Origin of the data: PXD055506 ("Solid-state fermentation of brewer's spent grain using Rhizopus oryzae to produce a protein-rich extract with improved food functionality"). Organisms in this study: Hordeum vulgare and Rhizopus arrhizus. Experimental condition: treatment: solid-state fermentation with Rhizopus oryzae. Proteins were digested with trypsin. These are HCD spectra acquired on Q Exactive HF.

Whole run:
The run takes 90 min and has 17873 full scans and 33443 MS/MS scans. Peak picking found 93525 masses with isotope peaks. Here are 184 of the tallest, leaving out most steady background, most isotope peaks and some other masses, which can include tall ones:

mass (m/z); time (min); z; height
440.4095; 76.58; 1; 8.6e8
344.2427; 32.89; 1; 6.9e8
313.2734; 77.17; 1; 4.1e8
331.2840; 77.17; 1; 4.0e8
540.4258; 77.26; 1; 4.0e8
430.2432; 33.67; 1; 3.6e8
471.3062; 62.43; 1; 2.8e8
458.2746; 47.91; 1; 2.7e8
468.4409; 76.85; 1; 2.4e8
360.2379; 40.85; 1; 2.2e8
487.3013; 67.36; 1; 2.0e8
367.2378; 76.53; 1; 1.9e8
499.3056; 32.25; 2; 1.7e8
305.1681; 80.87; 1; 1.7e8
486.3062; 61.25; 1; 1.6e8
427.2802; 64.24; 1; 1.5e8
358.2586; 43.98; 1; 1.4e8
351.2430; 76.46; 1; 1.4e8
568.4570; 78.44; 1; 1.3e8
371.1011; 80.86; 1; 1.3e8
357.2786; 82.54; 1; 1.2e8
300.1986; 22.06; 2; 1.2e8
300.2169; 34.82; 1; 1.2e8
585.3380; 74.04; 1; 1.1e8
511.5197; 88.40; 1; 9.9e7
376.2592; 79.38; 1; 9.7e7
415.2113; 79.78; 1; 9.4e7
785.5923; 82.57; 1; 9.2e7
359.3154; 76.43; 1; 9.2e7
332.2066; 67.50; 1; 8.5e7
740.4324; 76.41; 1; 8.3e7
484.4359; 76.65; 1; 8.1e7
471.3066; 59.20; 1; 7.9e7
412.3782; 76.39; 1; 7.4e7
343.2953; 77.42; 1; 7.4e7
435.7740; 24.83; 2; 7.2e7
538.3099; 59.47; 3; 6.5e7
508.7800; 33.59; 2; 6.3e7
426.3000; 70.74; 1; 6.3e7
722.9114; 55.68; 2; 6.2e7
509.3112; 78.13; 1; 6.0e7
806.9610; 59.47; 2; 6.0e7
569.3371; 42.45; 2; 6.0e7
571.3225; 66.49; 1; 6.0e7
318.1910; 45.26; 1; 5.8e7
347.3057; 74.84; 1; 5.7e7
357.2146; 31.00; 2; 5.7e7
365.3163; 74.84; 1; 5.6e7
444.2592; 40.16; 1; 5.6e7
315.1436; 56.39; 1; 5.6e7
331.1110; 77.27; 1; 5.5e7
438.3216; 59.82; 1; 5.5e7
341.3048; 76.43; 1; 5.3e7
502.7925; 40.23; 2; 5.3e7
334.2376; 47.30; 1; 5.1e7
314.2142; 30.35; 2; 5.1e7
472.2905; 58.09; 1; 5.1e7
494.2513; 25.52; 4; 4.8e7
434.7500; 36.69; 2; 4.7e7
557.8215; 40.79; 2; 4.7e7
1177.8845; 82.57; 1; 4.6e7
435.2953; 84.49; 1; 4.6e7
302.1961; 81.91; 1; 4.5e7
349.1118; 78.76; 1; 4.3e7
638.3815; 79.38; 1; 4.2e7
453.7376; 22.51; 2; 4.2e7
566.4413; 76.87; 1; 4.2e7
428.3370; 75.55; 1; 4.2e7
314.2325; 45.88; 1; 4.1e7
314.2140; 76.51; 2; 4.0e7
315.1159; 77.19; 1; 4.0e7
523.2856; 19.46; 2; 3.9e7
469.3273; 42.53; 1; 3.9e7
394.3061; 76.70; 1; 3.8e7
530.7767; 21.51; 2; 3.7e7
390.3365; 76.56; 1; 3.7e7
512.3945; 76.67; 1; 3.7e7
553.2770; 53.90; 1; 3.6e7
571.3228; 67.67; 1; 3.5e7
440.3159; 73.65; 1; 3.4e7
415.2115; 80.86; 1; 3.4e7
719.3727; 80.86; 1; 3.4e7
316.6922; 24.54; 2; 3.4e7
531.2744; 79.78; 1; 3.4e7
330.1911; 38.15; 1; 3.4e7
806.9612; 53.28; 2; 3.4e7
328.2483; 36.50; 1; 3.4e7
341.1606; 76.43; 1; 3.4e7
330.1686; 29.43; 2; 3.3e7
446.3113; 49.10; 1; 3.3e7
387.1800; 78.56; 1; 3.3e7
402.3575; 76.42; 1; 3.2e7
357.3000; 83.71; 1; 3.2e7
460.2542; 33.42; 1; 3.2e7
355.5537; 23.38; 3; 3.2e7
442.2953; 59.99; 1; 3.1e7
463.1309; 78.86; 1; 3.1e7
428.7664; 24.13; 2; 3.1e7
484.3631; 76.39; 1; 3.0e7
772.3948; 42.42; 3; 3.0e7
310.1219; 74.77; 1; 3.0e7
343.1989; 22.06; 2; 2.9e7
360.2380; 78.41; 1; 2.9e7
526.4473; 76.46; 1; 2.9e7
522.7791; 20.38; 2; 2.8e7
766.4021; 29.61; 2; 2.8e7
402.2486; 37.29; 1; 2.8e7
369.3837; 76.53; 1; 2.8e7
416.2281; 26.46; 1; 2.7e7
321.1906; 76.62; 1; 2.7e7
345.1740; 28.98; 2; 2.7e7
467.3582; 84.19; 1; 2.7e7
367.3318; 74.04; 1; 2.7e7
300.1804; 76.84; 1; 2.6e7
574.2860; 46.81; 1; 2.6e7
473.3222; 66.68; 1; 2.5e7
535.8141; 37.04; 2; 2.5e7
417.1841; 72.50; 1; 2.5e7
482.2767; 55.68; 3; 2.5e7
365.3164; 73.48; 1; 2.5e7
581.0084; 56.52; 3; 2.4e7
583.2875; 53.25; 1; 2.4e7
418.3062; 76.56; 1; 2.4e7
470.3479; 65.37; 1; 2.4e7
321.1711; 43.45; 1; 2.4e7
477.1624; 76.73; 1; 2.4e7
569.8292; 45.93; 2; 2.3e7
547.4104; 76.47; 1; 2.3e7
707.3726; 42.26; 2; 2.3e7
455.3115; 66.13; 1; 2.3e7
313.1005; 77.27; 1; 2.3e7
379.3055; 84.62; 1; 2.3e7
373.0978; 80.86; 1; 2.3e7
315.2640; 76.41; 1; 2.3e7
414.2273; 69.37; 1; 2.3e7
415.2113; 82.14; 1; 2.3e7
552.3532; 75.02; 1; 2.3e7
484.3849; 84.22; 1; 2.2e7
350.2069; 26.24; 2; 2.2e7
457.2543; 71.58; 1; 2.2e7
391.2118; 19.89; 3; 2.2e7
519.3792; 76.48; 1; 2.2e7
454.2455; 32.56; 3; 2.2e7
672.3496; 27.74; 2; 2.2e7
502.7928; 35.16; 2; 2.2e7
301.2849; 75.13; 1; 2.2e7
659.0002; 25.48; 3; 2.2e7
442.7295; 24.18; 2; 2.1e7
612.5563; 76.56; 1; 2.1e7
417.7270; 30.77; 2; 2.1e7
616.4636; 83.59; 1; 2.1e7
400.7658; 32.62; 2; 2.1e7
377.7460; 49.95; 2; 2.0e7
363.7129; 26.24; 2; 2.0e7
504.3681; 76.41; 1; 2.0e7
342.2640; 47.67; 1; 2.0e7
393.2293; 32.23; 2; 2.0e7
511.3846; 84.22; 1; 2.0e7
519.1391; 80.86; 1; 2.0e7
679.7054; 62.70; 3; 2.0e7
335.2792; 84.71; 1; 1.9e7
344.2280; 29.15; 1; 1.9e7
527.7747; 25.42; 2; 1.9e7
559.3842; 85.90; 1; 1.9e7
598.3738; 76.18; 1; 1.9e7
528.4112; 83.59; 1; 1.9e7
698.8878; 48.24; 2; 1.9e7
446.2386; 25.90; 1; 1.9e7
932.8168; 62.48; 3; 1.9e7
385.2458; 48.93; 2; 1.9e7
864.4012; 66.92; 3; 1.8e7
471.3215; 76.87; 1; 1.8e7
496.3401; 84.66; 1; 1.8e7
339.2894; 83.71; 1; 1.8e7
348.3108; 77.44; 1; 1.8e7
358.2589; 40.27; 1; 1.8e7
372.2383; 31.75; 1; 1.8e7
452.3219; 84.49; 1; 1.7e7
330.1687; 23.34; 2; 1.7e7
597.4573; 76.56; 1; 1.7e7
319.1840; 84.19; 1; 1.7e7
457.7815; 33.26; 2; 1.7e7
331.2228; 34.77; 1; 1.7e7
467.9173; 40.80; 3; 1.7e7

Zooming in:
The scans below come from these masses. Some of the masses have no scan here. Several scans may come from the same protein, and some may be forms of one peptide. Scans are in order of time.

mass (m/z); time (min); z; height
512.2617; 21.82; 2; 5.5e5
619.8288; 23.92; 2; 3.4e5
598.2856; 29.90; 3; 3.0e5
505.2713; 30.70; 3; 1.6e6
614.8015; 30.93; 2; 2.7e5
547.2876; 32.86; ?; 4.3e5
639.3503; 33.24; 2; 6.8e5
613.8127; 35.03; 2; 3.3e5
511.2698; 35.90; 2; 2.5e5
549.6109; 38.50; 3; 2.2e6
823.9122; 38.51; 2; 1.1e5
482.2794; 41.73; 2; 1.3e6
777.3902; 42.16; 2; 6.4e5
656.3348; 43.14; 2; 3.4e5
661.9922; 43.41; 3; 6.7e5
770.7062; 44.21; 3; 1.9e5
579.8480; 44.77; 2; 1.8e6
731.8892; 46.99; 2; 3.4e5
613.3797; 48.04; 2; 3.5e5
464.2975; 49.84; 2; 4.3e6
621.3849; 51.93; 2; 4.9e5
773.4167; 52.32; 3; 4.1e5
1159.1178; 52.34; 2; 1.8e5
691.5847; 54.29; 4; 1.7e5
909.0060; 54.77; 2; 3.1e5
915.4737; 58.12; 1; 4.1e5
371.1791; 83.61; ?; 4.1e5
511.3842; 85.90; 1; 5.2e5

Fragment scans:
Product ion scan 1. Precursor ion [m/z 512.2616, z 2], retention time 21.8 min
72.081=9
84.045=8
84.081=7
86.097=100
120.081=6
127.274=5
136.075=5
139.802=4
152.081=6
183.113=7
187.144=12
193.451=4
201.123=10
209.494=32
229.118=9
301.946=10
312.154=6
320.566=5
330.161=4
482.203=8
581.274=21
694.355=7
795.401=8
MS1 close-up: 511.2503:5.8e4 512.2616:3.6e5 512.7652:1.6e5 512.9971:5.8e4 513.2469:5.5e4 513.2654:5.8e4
Peak assignments: y4 = 482.203 | y5 +V = 581.274 | y6 +I = 694.355 | y7 +T = 795.401 | b2 +ID = 229.118 | b3 +T = 330.161 | b3-H2O = 312.154 | a2 = 201.123 | imm V = 72.081 | imm L/I = 86.097
Putative peptide: IDTIVM[Dioxidation]GSR
Probability: 85%

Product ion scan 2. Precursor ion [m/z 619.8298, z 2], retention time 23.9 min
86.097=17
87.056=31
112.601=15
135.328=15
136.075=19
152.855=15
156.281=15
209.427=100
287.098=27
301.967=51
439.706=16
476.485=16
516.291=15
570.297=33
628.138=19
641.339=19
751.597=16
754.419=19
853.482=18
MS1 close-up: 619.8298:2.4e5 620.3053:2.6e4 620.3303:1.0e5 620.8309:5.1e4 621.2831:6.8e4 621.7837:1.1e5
Peak assignments: y5 = 570.297 | y6 +A = 641.339 | y7 +L = 754.419 | y8 +V = 853.482 | b3 +DGN = 287.098 | imm L/I = 86.097 | imm N = 87.056
Putative peptide: DGNVVLAPSNPR
Probability: 90%

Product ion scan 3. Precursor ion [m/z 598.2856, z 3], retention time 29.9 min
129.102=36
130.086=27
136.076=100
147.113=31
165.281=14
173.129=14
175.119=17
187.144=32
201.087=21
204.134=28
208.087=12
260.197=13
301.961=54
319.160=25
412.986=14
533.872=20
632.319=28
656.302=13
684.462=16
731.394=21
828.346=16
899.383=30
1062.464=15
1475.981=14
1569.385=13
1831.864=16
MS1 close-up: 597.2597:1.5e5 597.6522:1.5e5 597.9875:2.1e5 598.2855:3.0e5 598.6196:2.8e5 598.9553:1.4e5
Peak assignments: y1 +K = 147.113 | y2 +G = 204.134 | y3 +D = 319.160 | y6 +AEI = 632.319 | y7 +V = 731.394 | b5 = 656.302 | b7 +GD = 828.346 | b8 +A = 899.383 | b9 +Y = 1062.464 | y1-H2O = 129.102 | y1-NH3 = 130.086 | internal-AE = 201.087 | imm Y = 136.076
Putative peptide: ILM[Dioxidation]HEGDAYVAEIDGK
Probability: 85%

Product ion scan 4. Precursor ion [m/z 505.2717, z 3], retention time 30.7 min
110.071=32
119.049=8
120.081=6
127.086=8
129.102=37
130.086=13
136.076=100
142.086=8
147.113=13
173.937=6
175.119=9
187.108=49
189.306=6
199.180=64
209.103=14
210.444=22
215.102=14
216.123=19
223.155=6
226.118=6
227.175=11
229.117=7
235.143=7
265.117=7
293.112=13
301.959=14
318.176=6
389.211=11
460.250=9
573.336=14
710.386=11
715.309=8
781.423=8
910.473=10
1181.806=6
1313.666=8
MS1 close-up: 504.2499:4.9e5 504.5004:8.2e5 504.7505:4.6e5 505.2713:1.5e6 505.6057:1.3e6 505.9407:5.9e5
Peak assignments: y1 +K = 147.113 | y3 +GN = 318.176 | y4 +A = 389.211 | y5 +A = 460.250 | y6 +L = 573.336 | y7 +H = 710.386 | y8 +A = 781.423 | y9 +E = 910.473 | b2 +LL = 227.175 | y1-H2O = 129.102 | y1-NH3 = 130.086 | a2 = 199.180 | internal-DV-CO = 187.108 | internal-AH = 209.103 | internal-DV = 215.102 | internal-LD = 229.117 | internal-YE-CO = 265.117 | internal-YE = 293.112 | imm H = 110.071 | imm Y = 136.076
Putative peptide: LLDVYEAHLAAGNK
Probability: 99%

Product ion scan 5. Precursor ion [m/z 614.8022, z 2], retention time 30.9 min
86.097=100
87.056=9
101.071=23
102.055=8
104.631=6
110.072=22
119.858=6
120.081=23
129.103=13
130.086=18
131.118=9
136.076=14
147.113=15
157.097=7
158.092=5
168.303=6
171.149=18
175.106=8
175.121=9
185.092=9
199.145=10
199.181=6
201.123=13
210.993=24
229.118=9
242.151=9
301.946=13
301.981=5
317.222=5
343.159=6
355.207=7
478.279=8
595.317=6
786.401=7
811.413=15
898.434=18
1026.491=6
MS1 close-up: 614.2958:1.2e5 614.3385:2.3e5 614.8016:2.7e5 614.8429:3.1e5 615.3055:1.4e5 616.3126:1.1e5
Peak assignments: y1 +R = 175.121 | y4 +GFV = 478.279 | y7 +GFE = 811.413 | y8 +S = 898.434 | y9 +Q = 1026.491 | y1-NH3 = 158.092 | b2-H2O = 185.092 | a2 = 175.106 | imm Q = 101.071 | imm E = 102.055 | imm F = 120.081
Putative peptide: TTQSGFEGFVR
Probability: 99%

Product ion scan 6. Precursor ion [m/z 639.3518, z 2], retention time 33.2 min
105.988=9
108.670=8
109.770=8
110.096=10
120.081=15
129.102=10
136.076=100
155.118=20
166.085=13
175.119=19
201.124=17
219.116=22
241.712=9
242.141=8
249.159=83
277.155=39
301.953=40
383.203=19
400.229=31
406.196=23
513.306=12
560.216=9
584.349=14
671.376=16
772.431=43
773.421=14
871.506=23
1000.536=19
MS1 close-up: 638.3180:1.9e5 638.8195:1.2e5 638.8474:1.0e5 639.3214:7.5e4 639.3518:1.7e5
Peak assignments: y1 +R = 175.119 | y4 +PAG = 400.229 | y5 +L = 513.306 | y6 +A = 584.349 | y7 +S = 671.376 | y8 +T = 772.431 | y9 +V = 871.506 | y10 +E = 1000.536 | b2 +YL = 277.155 | b3 +E = 406.196 | y4-NH3 = 383.203 | a2 = 249.159 | internal-VT = 201.124 | imm Y = 136.076
Putative peptide: YLEVTSALPAGR selected as M+1
Probability: 99%

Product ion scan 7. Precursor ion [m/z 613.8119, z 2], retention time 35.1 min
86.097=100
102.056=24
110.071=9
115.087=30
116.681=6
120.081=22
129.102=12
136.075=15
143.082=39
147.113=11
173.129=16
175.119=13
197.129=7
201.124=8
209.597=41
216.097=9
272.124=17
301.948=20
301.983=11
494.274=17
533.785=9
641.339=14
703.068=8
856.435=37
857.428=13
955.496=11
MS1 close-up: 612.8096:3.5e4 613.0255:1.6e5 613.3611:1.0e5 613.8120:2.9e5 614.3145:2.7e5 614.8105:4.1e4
Peak assignments: y1 +R = 175.119 | y4 +FAT = 494.274 | y5 +F = 641.339 | y7 +SQ = 856.435 | y8 +V = 955.496 | b2 +AA = 143.082 | b3 +E = 272.124 | a2 = 115.087 | imm E = 102.056 | imm F = 120.081
Putative peptide: AAEVSQFFATR
Probability: 99%

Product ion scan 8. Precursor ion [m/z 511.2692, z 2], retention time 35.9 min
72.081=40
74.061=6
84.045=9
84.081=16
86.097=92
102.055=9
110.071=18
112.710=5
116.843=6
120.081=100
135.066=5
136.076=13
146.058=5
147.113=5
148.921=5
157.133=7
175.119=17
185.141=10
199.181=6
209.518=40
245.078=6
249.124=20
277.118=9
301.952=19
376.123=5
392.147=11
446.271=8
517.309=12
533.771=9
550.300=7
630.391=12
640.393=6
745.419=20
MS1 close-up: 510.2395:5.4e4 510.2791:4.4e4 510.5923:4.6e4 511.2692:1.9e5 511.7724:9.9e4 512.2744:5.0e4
Peak assignments: y1 +R = 175.119 | y4 +SAL = 446.271 | y5 +A = 517.309 | y6 +L = 630.391 | y7 +D = 745.419 | b2 +FE = 277.118 | b3 +D = 392.147 | a2 = 249.124 | internal-ED = 245.078 | imm E-H2O = 84.045 | imm L/I = 86.097 | imm E = 102.055 | imm F = 120.081
Putative peptide: FEDLASALR
Probability: 99%

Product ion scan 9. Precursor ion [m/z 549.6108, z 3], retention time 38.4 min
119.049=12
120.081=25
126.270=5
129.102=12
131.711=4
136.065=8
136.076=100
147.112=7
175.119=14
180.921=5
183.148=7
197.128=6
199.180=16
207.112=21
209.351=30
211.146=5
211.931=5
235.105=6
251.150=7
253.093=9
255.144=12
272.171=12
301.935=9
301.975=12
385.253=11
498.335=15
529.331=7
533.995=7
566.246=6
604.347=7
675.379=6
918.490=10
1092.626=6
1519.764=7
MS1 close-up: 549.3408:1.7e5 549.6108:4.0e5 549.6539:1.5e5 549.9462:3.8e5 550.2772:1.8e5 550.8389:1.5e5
Peak assignments: y1 +R = 175.119 | y2 +P = 272.171 | y3 +L = 385.253 | y4 +I = 498.335 | y8 = 918.490 | b2 +YA = 235.105 | y2-NH3 = 255.144 | b10-H2O²⁺ = 566.246 | a2 = 207.112 | internal-LH = 251.150 | internal-HD = 253.093 | imm F = 120.081 | imm Y = 136.076
Putative peptide: YAELHDFGSEILPR
Probability: 90%

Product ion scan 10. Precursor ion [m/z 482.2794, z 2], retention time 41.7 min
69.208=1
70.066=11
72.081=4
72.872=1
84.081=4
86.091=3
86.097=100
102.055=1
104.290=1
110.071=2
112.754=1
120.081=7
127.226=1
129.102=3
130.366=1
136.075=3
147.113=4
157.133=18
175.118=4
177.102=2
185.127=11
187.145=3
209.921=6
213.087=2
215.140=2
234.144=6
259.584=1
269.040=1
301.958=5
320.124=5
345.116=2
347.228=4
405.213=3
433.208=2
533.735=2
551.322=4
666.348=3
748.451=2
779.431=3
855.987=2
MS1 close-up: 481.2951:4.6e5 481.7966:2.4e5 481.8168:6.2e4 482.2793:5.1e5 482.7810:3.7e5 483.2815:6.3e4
Peak assignments: y1 +K = 147.113 | y2 +S = 234.144 | y3 +L = 347.228 | y5 +GF = 551.322 | y6 +D = 666.348 | y7 +L = 779.431 | b2 +LA = 185.127 | y1-H2O = 129.102 | a2 = 157.133 | internal-DGF = 320.124 | internal-GFLS = 405.213 | internal-LDGF = 433.208 | imm K-NH3 = 84.081 | imm L/I = 86.097 | imm F = 120.081
Putative peptide: LALDGFLSK
Probability: 99%

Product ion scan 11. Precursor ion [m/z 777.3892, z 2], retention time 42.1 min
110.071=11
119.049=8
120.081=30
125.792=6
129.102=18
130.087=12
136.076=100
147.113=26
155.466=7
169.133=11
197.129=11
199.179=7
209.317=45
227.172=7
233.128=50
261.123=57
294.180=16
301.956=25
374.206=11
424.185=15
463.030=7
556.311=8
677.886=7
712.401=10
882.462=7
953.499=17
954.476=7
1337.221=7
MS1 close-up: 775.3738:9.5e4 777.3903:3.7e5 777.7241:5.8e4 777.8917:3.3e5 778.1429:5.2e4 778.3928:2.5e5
Peak assignments: y1 +K = 147.113 | y2 +F = 294.180 | y4 +YV = 556.311 | y6 +GV = 712.401 | b2 +YP = 261.123 | b3 +Y = 424.185 | y1-H2O = 129.102 | y1-NH3 = 130.087 | a2 = 233.128 | internal-PYI = 374.206 | imm F = 120.081 | imm Y = 136.076
Putative peptide: YPYIASM[Oxidation]GVYVFK
Probability: 95%

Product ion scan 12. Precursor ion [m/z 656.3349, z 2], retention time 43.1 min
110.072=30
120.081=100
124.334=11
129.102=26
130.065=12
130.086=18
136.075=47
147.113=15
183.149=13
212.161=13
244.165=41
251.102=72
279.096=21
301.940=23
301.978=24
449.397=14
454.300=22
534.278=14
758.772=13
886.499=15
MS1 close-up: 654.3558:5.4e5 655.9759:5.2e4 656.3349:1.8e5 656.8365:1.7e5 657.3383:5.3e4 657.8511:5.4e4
Peak assignments: y1 +K = 147.113 | y2 +P = 244.165 | y4 +PL = 454.300 | y8 = 886.499 | b2 +DY = 279.096 | y1-H2O = 129.102 | y1-NH3 = 130.086 | a2 = 251.102 | imm F = 120.081 | imm Y = 136.075
Putative peptide: DYFATPYPLPK
Probability: 99%

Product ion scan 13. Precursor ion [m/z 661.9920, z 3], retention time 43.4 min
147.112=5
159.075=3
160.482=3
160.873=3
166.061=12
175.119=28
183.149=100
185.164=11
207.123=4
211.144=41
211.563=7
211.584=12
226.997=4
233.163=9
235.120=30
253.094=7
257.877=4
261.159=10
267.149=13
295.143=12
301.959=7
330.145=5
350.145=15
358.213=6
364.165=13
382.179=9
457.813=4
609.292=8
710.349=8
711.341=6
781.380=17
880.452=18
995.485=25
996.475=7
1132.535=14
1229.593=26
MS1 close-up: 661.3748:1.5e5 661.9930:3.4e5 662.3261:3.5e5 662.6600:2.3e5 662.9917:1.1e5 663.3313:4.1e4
Peak assignments: y1 +R = 175.119 | y5 = 609.292 | y6 +T = 710.349 | y7 +A = 781.380 | y8 +V = 880.452 | y9 +D = 995.485 | y10 +H = 1132.535 | y11 +P = 1229.593 | b2 +PL = 211.144 | b3 +F = 358.213 | a2 = 183.149 | internal-PH-CO = 207.123 | internal-LF-CO = 233.163 | internal-PH = 235.120 | internal-HD = 253.094 | internal-LF = 261.159 | internal-FF-CO = 267.149 | internal-FF = 295.143 | internal-PHD = 350.145 | internal-FFS-H2O = 364.165 | internal-FFS = 382.179
Putative peptide: PLFFSYPHDVATYGVDR
Probability: 99%

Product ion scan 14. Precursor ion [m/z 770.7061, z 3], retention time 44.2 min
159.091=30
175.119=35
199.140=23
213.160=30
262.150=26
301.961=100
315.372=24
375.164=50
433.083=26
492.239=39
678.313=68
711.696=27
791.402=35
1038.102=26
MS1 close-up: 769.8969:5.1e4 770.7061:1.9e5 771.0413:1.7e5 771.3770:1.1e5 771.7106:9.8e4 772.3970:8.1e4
Peak assignments: y1 +R = 175.119 | y2 +S = 262.150 | y4 +TE = 492.239 | y5 +W = 678.313 | y6 +L = 791.402 | b2 +LV = 213.160 | internal-PYN = 375.164 | imm W = 159.091
Putative peptide: LVPYNPNYQDESVLWTESR
Probability: 90%

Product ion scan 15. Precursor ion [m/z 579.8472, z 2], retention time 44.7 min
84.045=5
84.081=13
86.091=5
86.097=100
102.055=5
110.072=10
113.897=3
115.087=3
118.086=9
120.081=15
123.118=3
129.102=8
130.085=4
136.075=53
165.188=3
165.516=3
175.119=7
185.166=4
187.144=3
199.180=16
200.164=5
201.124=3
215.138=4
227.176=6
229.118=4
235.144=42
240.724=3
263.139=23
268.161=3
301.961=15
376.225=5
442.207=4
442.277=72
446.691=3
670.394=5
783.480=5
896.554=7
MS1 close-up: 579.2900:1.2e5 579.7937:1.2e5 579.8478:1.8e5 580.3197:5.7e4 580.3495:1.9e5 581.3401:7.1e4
Peak assignments: y1 +R = 175.119 | y4 +PGI = 442.277 | y6 +LD = 670.394 | y7 +I = 783.480 | y8 +L = 896.554 | b2 +YV = 263.139 | b3 +L = 376.225 | a2 = 235.144 | internal-LI-CO = 199.180 | internal-LD-CO = 201.124 | internal-LI = 227.176 | internal-LD = 229.118 | imm L/I = 86.097 | imm Y = 136.075
Putative peptide: YVLILDPGIR
Probability: 95%

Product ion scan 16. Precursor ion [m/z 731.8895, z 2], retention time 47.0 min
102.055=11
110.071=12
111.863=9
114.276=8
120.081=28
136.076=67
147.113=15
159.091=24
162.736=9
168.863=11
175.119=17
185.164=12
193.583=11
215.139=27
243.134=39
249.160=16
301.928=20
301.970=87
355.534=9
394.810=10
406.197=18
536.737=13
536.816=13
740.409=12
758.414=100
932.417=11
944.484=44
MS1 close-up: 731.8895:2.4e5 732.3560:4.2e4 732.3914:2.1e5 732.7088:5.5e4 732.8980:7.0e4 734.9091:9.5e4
Peak assignments: y1 +R = 175.119 | y8 = 758.414 | b2 +EL = 243.134 | b3 +Y = 406.197 | y8-H2O = 740.409 | a1 = 102.055 | a2 = 215.139 | imm Y = 136.076 | imm W = 159.091
Putative peptide: ELYLWPSVAASAR
Probability: 90%

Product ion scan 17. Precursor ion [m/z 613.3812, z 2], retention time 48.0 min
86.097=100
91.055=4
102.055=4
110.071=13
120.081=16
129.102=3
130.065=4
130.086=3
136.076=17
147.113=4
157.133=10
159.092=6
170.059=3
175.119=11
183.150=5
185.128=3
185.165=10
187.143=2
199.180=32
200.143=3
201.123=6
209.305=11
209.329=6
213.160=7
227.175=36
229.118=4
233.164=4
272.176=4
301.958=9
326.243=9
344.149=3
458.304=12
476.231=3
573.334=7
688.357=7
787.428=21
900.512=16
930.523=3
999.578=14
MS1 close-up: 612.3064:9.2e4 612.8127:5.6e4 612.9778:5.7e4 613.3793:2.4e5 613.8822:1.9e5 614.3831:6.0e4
Peak assignments: y1 +R = 175.119 | y4 +LAV = 458.304 | y5 +D = 573.334 | y6 +D = 688.357 | y7 +V = 787.428 | y8 +L = 900.512 | y9 +V = 999.578 | b2 +LL = 227.175 | b3 +V = 326.243 | a2 = 199.180 | internal-LA-CO = 157.133 | internal-LA = 185.128 | internal-LV-CO = 185.165 | internal-DL-CO = 201.123 | internal-LV = 213.160 | internal-DL = 229.118 | imm L/I = 86.097
Putative peptide: LLVLVDDLAVR
Probability: 99%

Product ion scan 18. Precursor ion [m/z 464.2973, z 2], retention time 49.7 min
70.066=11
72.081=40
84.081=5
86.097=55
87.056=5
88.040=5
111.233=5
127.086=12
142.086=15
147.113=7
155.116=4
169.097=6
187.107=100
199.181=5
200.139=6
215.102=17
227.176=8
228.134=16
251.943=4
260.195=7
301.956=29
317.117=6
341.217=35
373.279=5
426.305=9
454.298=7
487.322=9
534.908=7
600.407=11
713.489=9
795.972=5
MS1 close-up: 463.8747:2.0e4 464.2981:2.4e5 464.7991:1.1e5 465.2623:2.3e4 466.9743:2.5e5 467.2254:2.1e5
Peak assignments: y1 +K = 147.113 | y2 +L = 260.195 | y3 +L = 373.279 | y4 +N = 487.322 | y5 +L = 600.407 | y6 +L = 713.489 | b2 +DV = 215.102 | a1 = 88.040 | a2 = 187.107 | internal-LL-CO = 199.181 | internal-LN-CO = 200.139 | internal-LL = 227.176 | internal-LN = 228.134 | internal-LLN = 341.217 | internal-LLNL = 454.298 | imm V = 72.081 | imm K-NH3 = 84.081 | imm L/I = 86.097 | imm N = 87.056
Putative peptide: DVLLNLLK
Probability: 99%

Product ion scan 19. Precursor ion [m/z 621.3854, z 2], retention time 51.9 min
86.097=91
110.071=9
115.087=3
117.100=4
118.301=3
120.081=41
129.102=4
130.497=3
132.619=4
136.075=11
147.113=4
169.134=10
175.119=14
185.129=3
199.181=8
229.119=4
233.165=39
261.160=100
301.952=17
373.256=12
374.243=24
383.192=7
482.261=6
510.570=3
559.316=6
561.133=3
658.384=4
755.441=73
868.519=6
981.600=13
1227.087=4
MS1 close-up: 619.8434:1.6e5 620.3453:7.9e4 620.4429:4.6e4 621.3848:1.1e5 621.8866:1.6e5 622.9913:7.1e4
Peak assignments: y1 +R = 175.119 | y3 +VV = 373.256 | y5 +AD = 559.316 | y6 +V = 658.384 | y7 +P = 755.441 | y8 +I = 868.519 | y9 +L = 981.600 | b2 +IF = 261.160 | b3 +L = 374.243 | a2 = 233.165 | internal-PVAD = 383.192 | internal-PVADV = 482.261 | imm L/I = 86.097 | imm F = 120.081
Putative peptide: IFLIPVADVVR
Probability: 99%

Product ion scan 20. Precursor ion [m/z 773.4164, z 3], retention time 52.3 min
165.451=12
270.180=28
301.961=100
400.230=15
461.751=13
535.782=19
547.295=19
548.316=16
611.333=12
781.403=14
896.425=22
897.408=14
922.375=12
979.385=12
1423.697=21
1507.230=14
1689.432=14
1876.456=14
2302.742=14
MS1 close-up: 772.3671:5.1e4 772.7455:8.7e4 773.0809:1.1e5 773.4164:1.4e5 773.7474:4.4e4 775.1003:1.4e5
Peak assignments: y4 = 400.230 | y5 +F = 547.295 | y7 +AY = 781.403 | y8 +D = 896.425 | b3 +GVL = 270.180
Putative peptide: GVLVSPVLEPGATTVDAYFPAGR selected as M+2
Probability: 60%

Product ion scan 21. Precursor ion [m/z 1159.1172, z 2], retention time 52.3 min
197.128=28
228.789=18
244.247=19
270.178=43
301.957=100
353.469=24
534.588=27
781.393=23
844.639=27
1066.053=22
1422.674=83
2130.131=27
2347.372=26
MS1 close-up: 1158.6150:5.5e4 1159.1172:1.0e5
Peak assignments: y7 = 781.393 | y14 = 1422.674 | b3 +GVL = 270.178
Putative peptide: GVLVSPVLEPGATTVDAYFPAGR selected as M+1
Probability: 60%

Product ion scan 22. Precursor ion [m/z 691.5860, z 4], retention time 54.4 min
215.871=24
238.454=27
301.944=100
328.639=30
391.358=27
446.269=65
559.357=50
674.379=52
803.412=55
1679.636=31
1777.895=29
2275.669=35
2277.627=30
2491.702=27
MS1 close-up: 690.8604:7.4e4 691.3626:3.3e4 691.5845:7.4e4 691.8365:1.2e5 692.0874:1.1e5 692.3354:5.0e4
Peak assignments: y4 = 446.269 | y5 +I = 559.357 | y6 +D = 674.379 | y7 +E = 803.412
Putative peptide: ALHDHNVQAYVFTDYWEDIGTIR
Probability: 60%

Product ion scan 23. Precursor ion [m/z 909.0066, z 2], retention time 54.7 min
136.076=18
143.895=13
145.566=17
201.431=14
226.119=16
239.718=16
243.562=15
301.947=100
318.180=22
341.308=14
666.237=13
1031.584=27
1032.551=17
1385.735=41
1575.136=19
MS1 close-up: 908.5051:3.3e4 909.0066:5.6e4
Peak assignments: y9 = 1031.584 | y12 +PQE = 1385.735 | b3 +FGI = 318.180
Putative peptide: FGIIPQEPVLFEGTIR selected as M+1
Probability: 60%

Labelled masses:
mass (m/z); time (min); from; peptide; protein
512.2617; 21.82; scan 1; IDTIVM[Dioxidation]GSR; UspA domain-containing protein (A0A8I7B3S1)
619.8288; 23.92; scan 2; DGNVVLAPSNPR; Predicted protein (F2DIC8)
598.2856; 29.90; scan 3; ILM[Dioxidation]HEGDAYVAEIDGK; AMY1.1
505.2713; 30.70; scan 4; LLDVYEAHLAAGNK; glutathione transferase (F2D4L0)
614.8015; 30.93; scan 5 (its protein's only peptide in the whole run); TTQSGFEGFVR; Uricase (A2SXS0) (rests on one peptide)
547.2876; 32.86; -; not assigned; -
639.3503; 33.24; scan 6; YLEVTSALPAGR selected as M+1; Maltase (F2DV72)
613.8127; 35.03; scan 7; AAEVSQFFATR; Aminopeptidase (F2DFL7)
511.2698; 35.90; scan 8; FEDLASALR; 26S proteasome non-ATPase regulatory subunit 2 homolog (F2DQ10)
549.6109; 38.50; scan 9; YAELHDFGSEILPR; Glucose-1-phosphate adenylyltransferase large subunit 1, chloroplastic/amyloplastic (P30524)
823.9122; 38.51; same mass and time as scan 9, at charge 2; YAELHDFGSEILPR; Glucose-1-phosphate adenylyltransferase large subunit 1, chloroplastic/amyloplastic (P30524)
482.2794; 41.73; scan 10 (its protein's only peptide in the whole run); LALDGFLSK; Probable 6-phosphogluconolactonase (A0A8I6YIL8) (rests on one peptide)
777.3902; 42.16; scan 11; YPYIASM[Oxidation]GVYVFK; Glucose-1-phosphate adenylyltransferase large subunit 1, chloroplastic/amyloplastic (P30524)
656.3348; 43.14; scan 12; DYFATPYPLPK; Aminopeptidase (F2DFL7)
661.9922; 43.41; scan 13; PLFFSYPHDVATYGVDR; Maltase (F2DV72)
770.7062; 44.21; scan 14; LVPYNPNYQDESVLWTESR; Predicted protein (F2DIC8)
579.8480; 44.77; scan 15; YVLILDPGIR; Maltase (F2DV72)
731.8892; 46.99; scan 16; ELYLWPSVAASAR; Maltase (F2DV72)
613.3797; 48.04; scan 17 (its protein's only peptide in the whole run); LLVLVDDLAVR; Dolichyl-diphosphooligosaccharide--protein glycosyltransferase 48 kDa subunit (F2DGR9) (rests on one peptide)
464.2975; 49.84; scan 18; DVLLNLLK; Glucose-1-phosphate adenylyltransferase large subunit 1, chloroplastic/amyloplastic (P30524)
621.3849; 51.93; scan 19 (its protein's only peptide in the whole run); IFLIPVADVVR; Predicted protein (F2DSZ9) (rests on one peptide)
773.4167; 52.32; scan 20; GVLVSPVLEPGATTVDAYFPAGR selected as M+2 (uncertain); Maltase (F2DV72), if the peptide is right
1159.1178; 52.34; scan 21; GVLVSPVLEPGATTVDAYFPAGR selected as M+1 (uncertain); Maltase (F2DV72), if the peptide is right
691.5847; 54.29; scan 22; ALHDHNVQAYVFTDYWEDIGTIR (uncertain); Glucose-1-phosphate adenylyltransferase large subunit 1, chloroplastic/amyloplastic (P30524), if the peptide is right
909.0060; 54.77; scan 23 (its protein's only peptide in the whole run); FGIIPQEPVLFEGTIR selected as M+1 (uncertain); ABC transporter C family member 13 (A0A8I6XBP5), if the peptide is right (rests on one peptide)
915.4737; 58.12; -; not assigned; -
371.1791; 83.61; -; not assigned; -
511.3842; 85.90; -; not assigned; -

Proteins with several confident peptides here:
- Scans 2 and 14: 2 peptides of Predicted protein (LOC123448744, F2DIC8, Hordeum vulgare). These scans cover residues 45-56 and 274-292 of its 347 residues.
- Scans 6, 13, 15 and 16: 4 peptides of Maltase (F2DV72, Hordeum vulgare). These scans cover residues 220-231, 417-426, 657-669 and 699-715 of its 932 residues. Scans 20 and 21 may belong here too.
- Scans 7 and 12: 2 peptides of Aminopeptidase (F2DFL7, Hordeum vulgare). These scans cover residues 247-257 and 817-827 of its 871 residues.
- Scans 9, 11 and 18: 3 peptides of Glucose-1-phosphate adenylyltransferase large subunit 1, chloroplastic/amyloplastic (P30524, Hordeum vulgare). These scans cover residues 298-310, 312-319 and 322-335 of its 523 residues. Scan 22 may belong here too.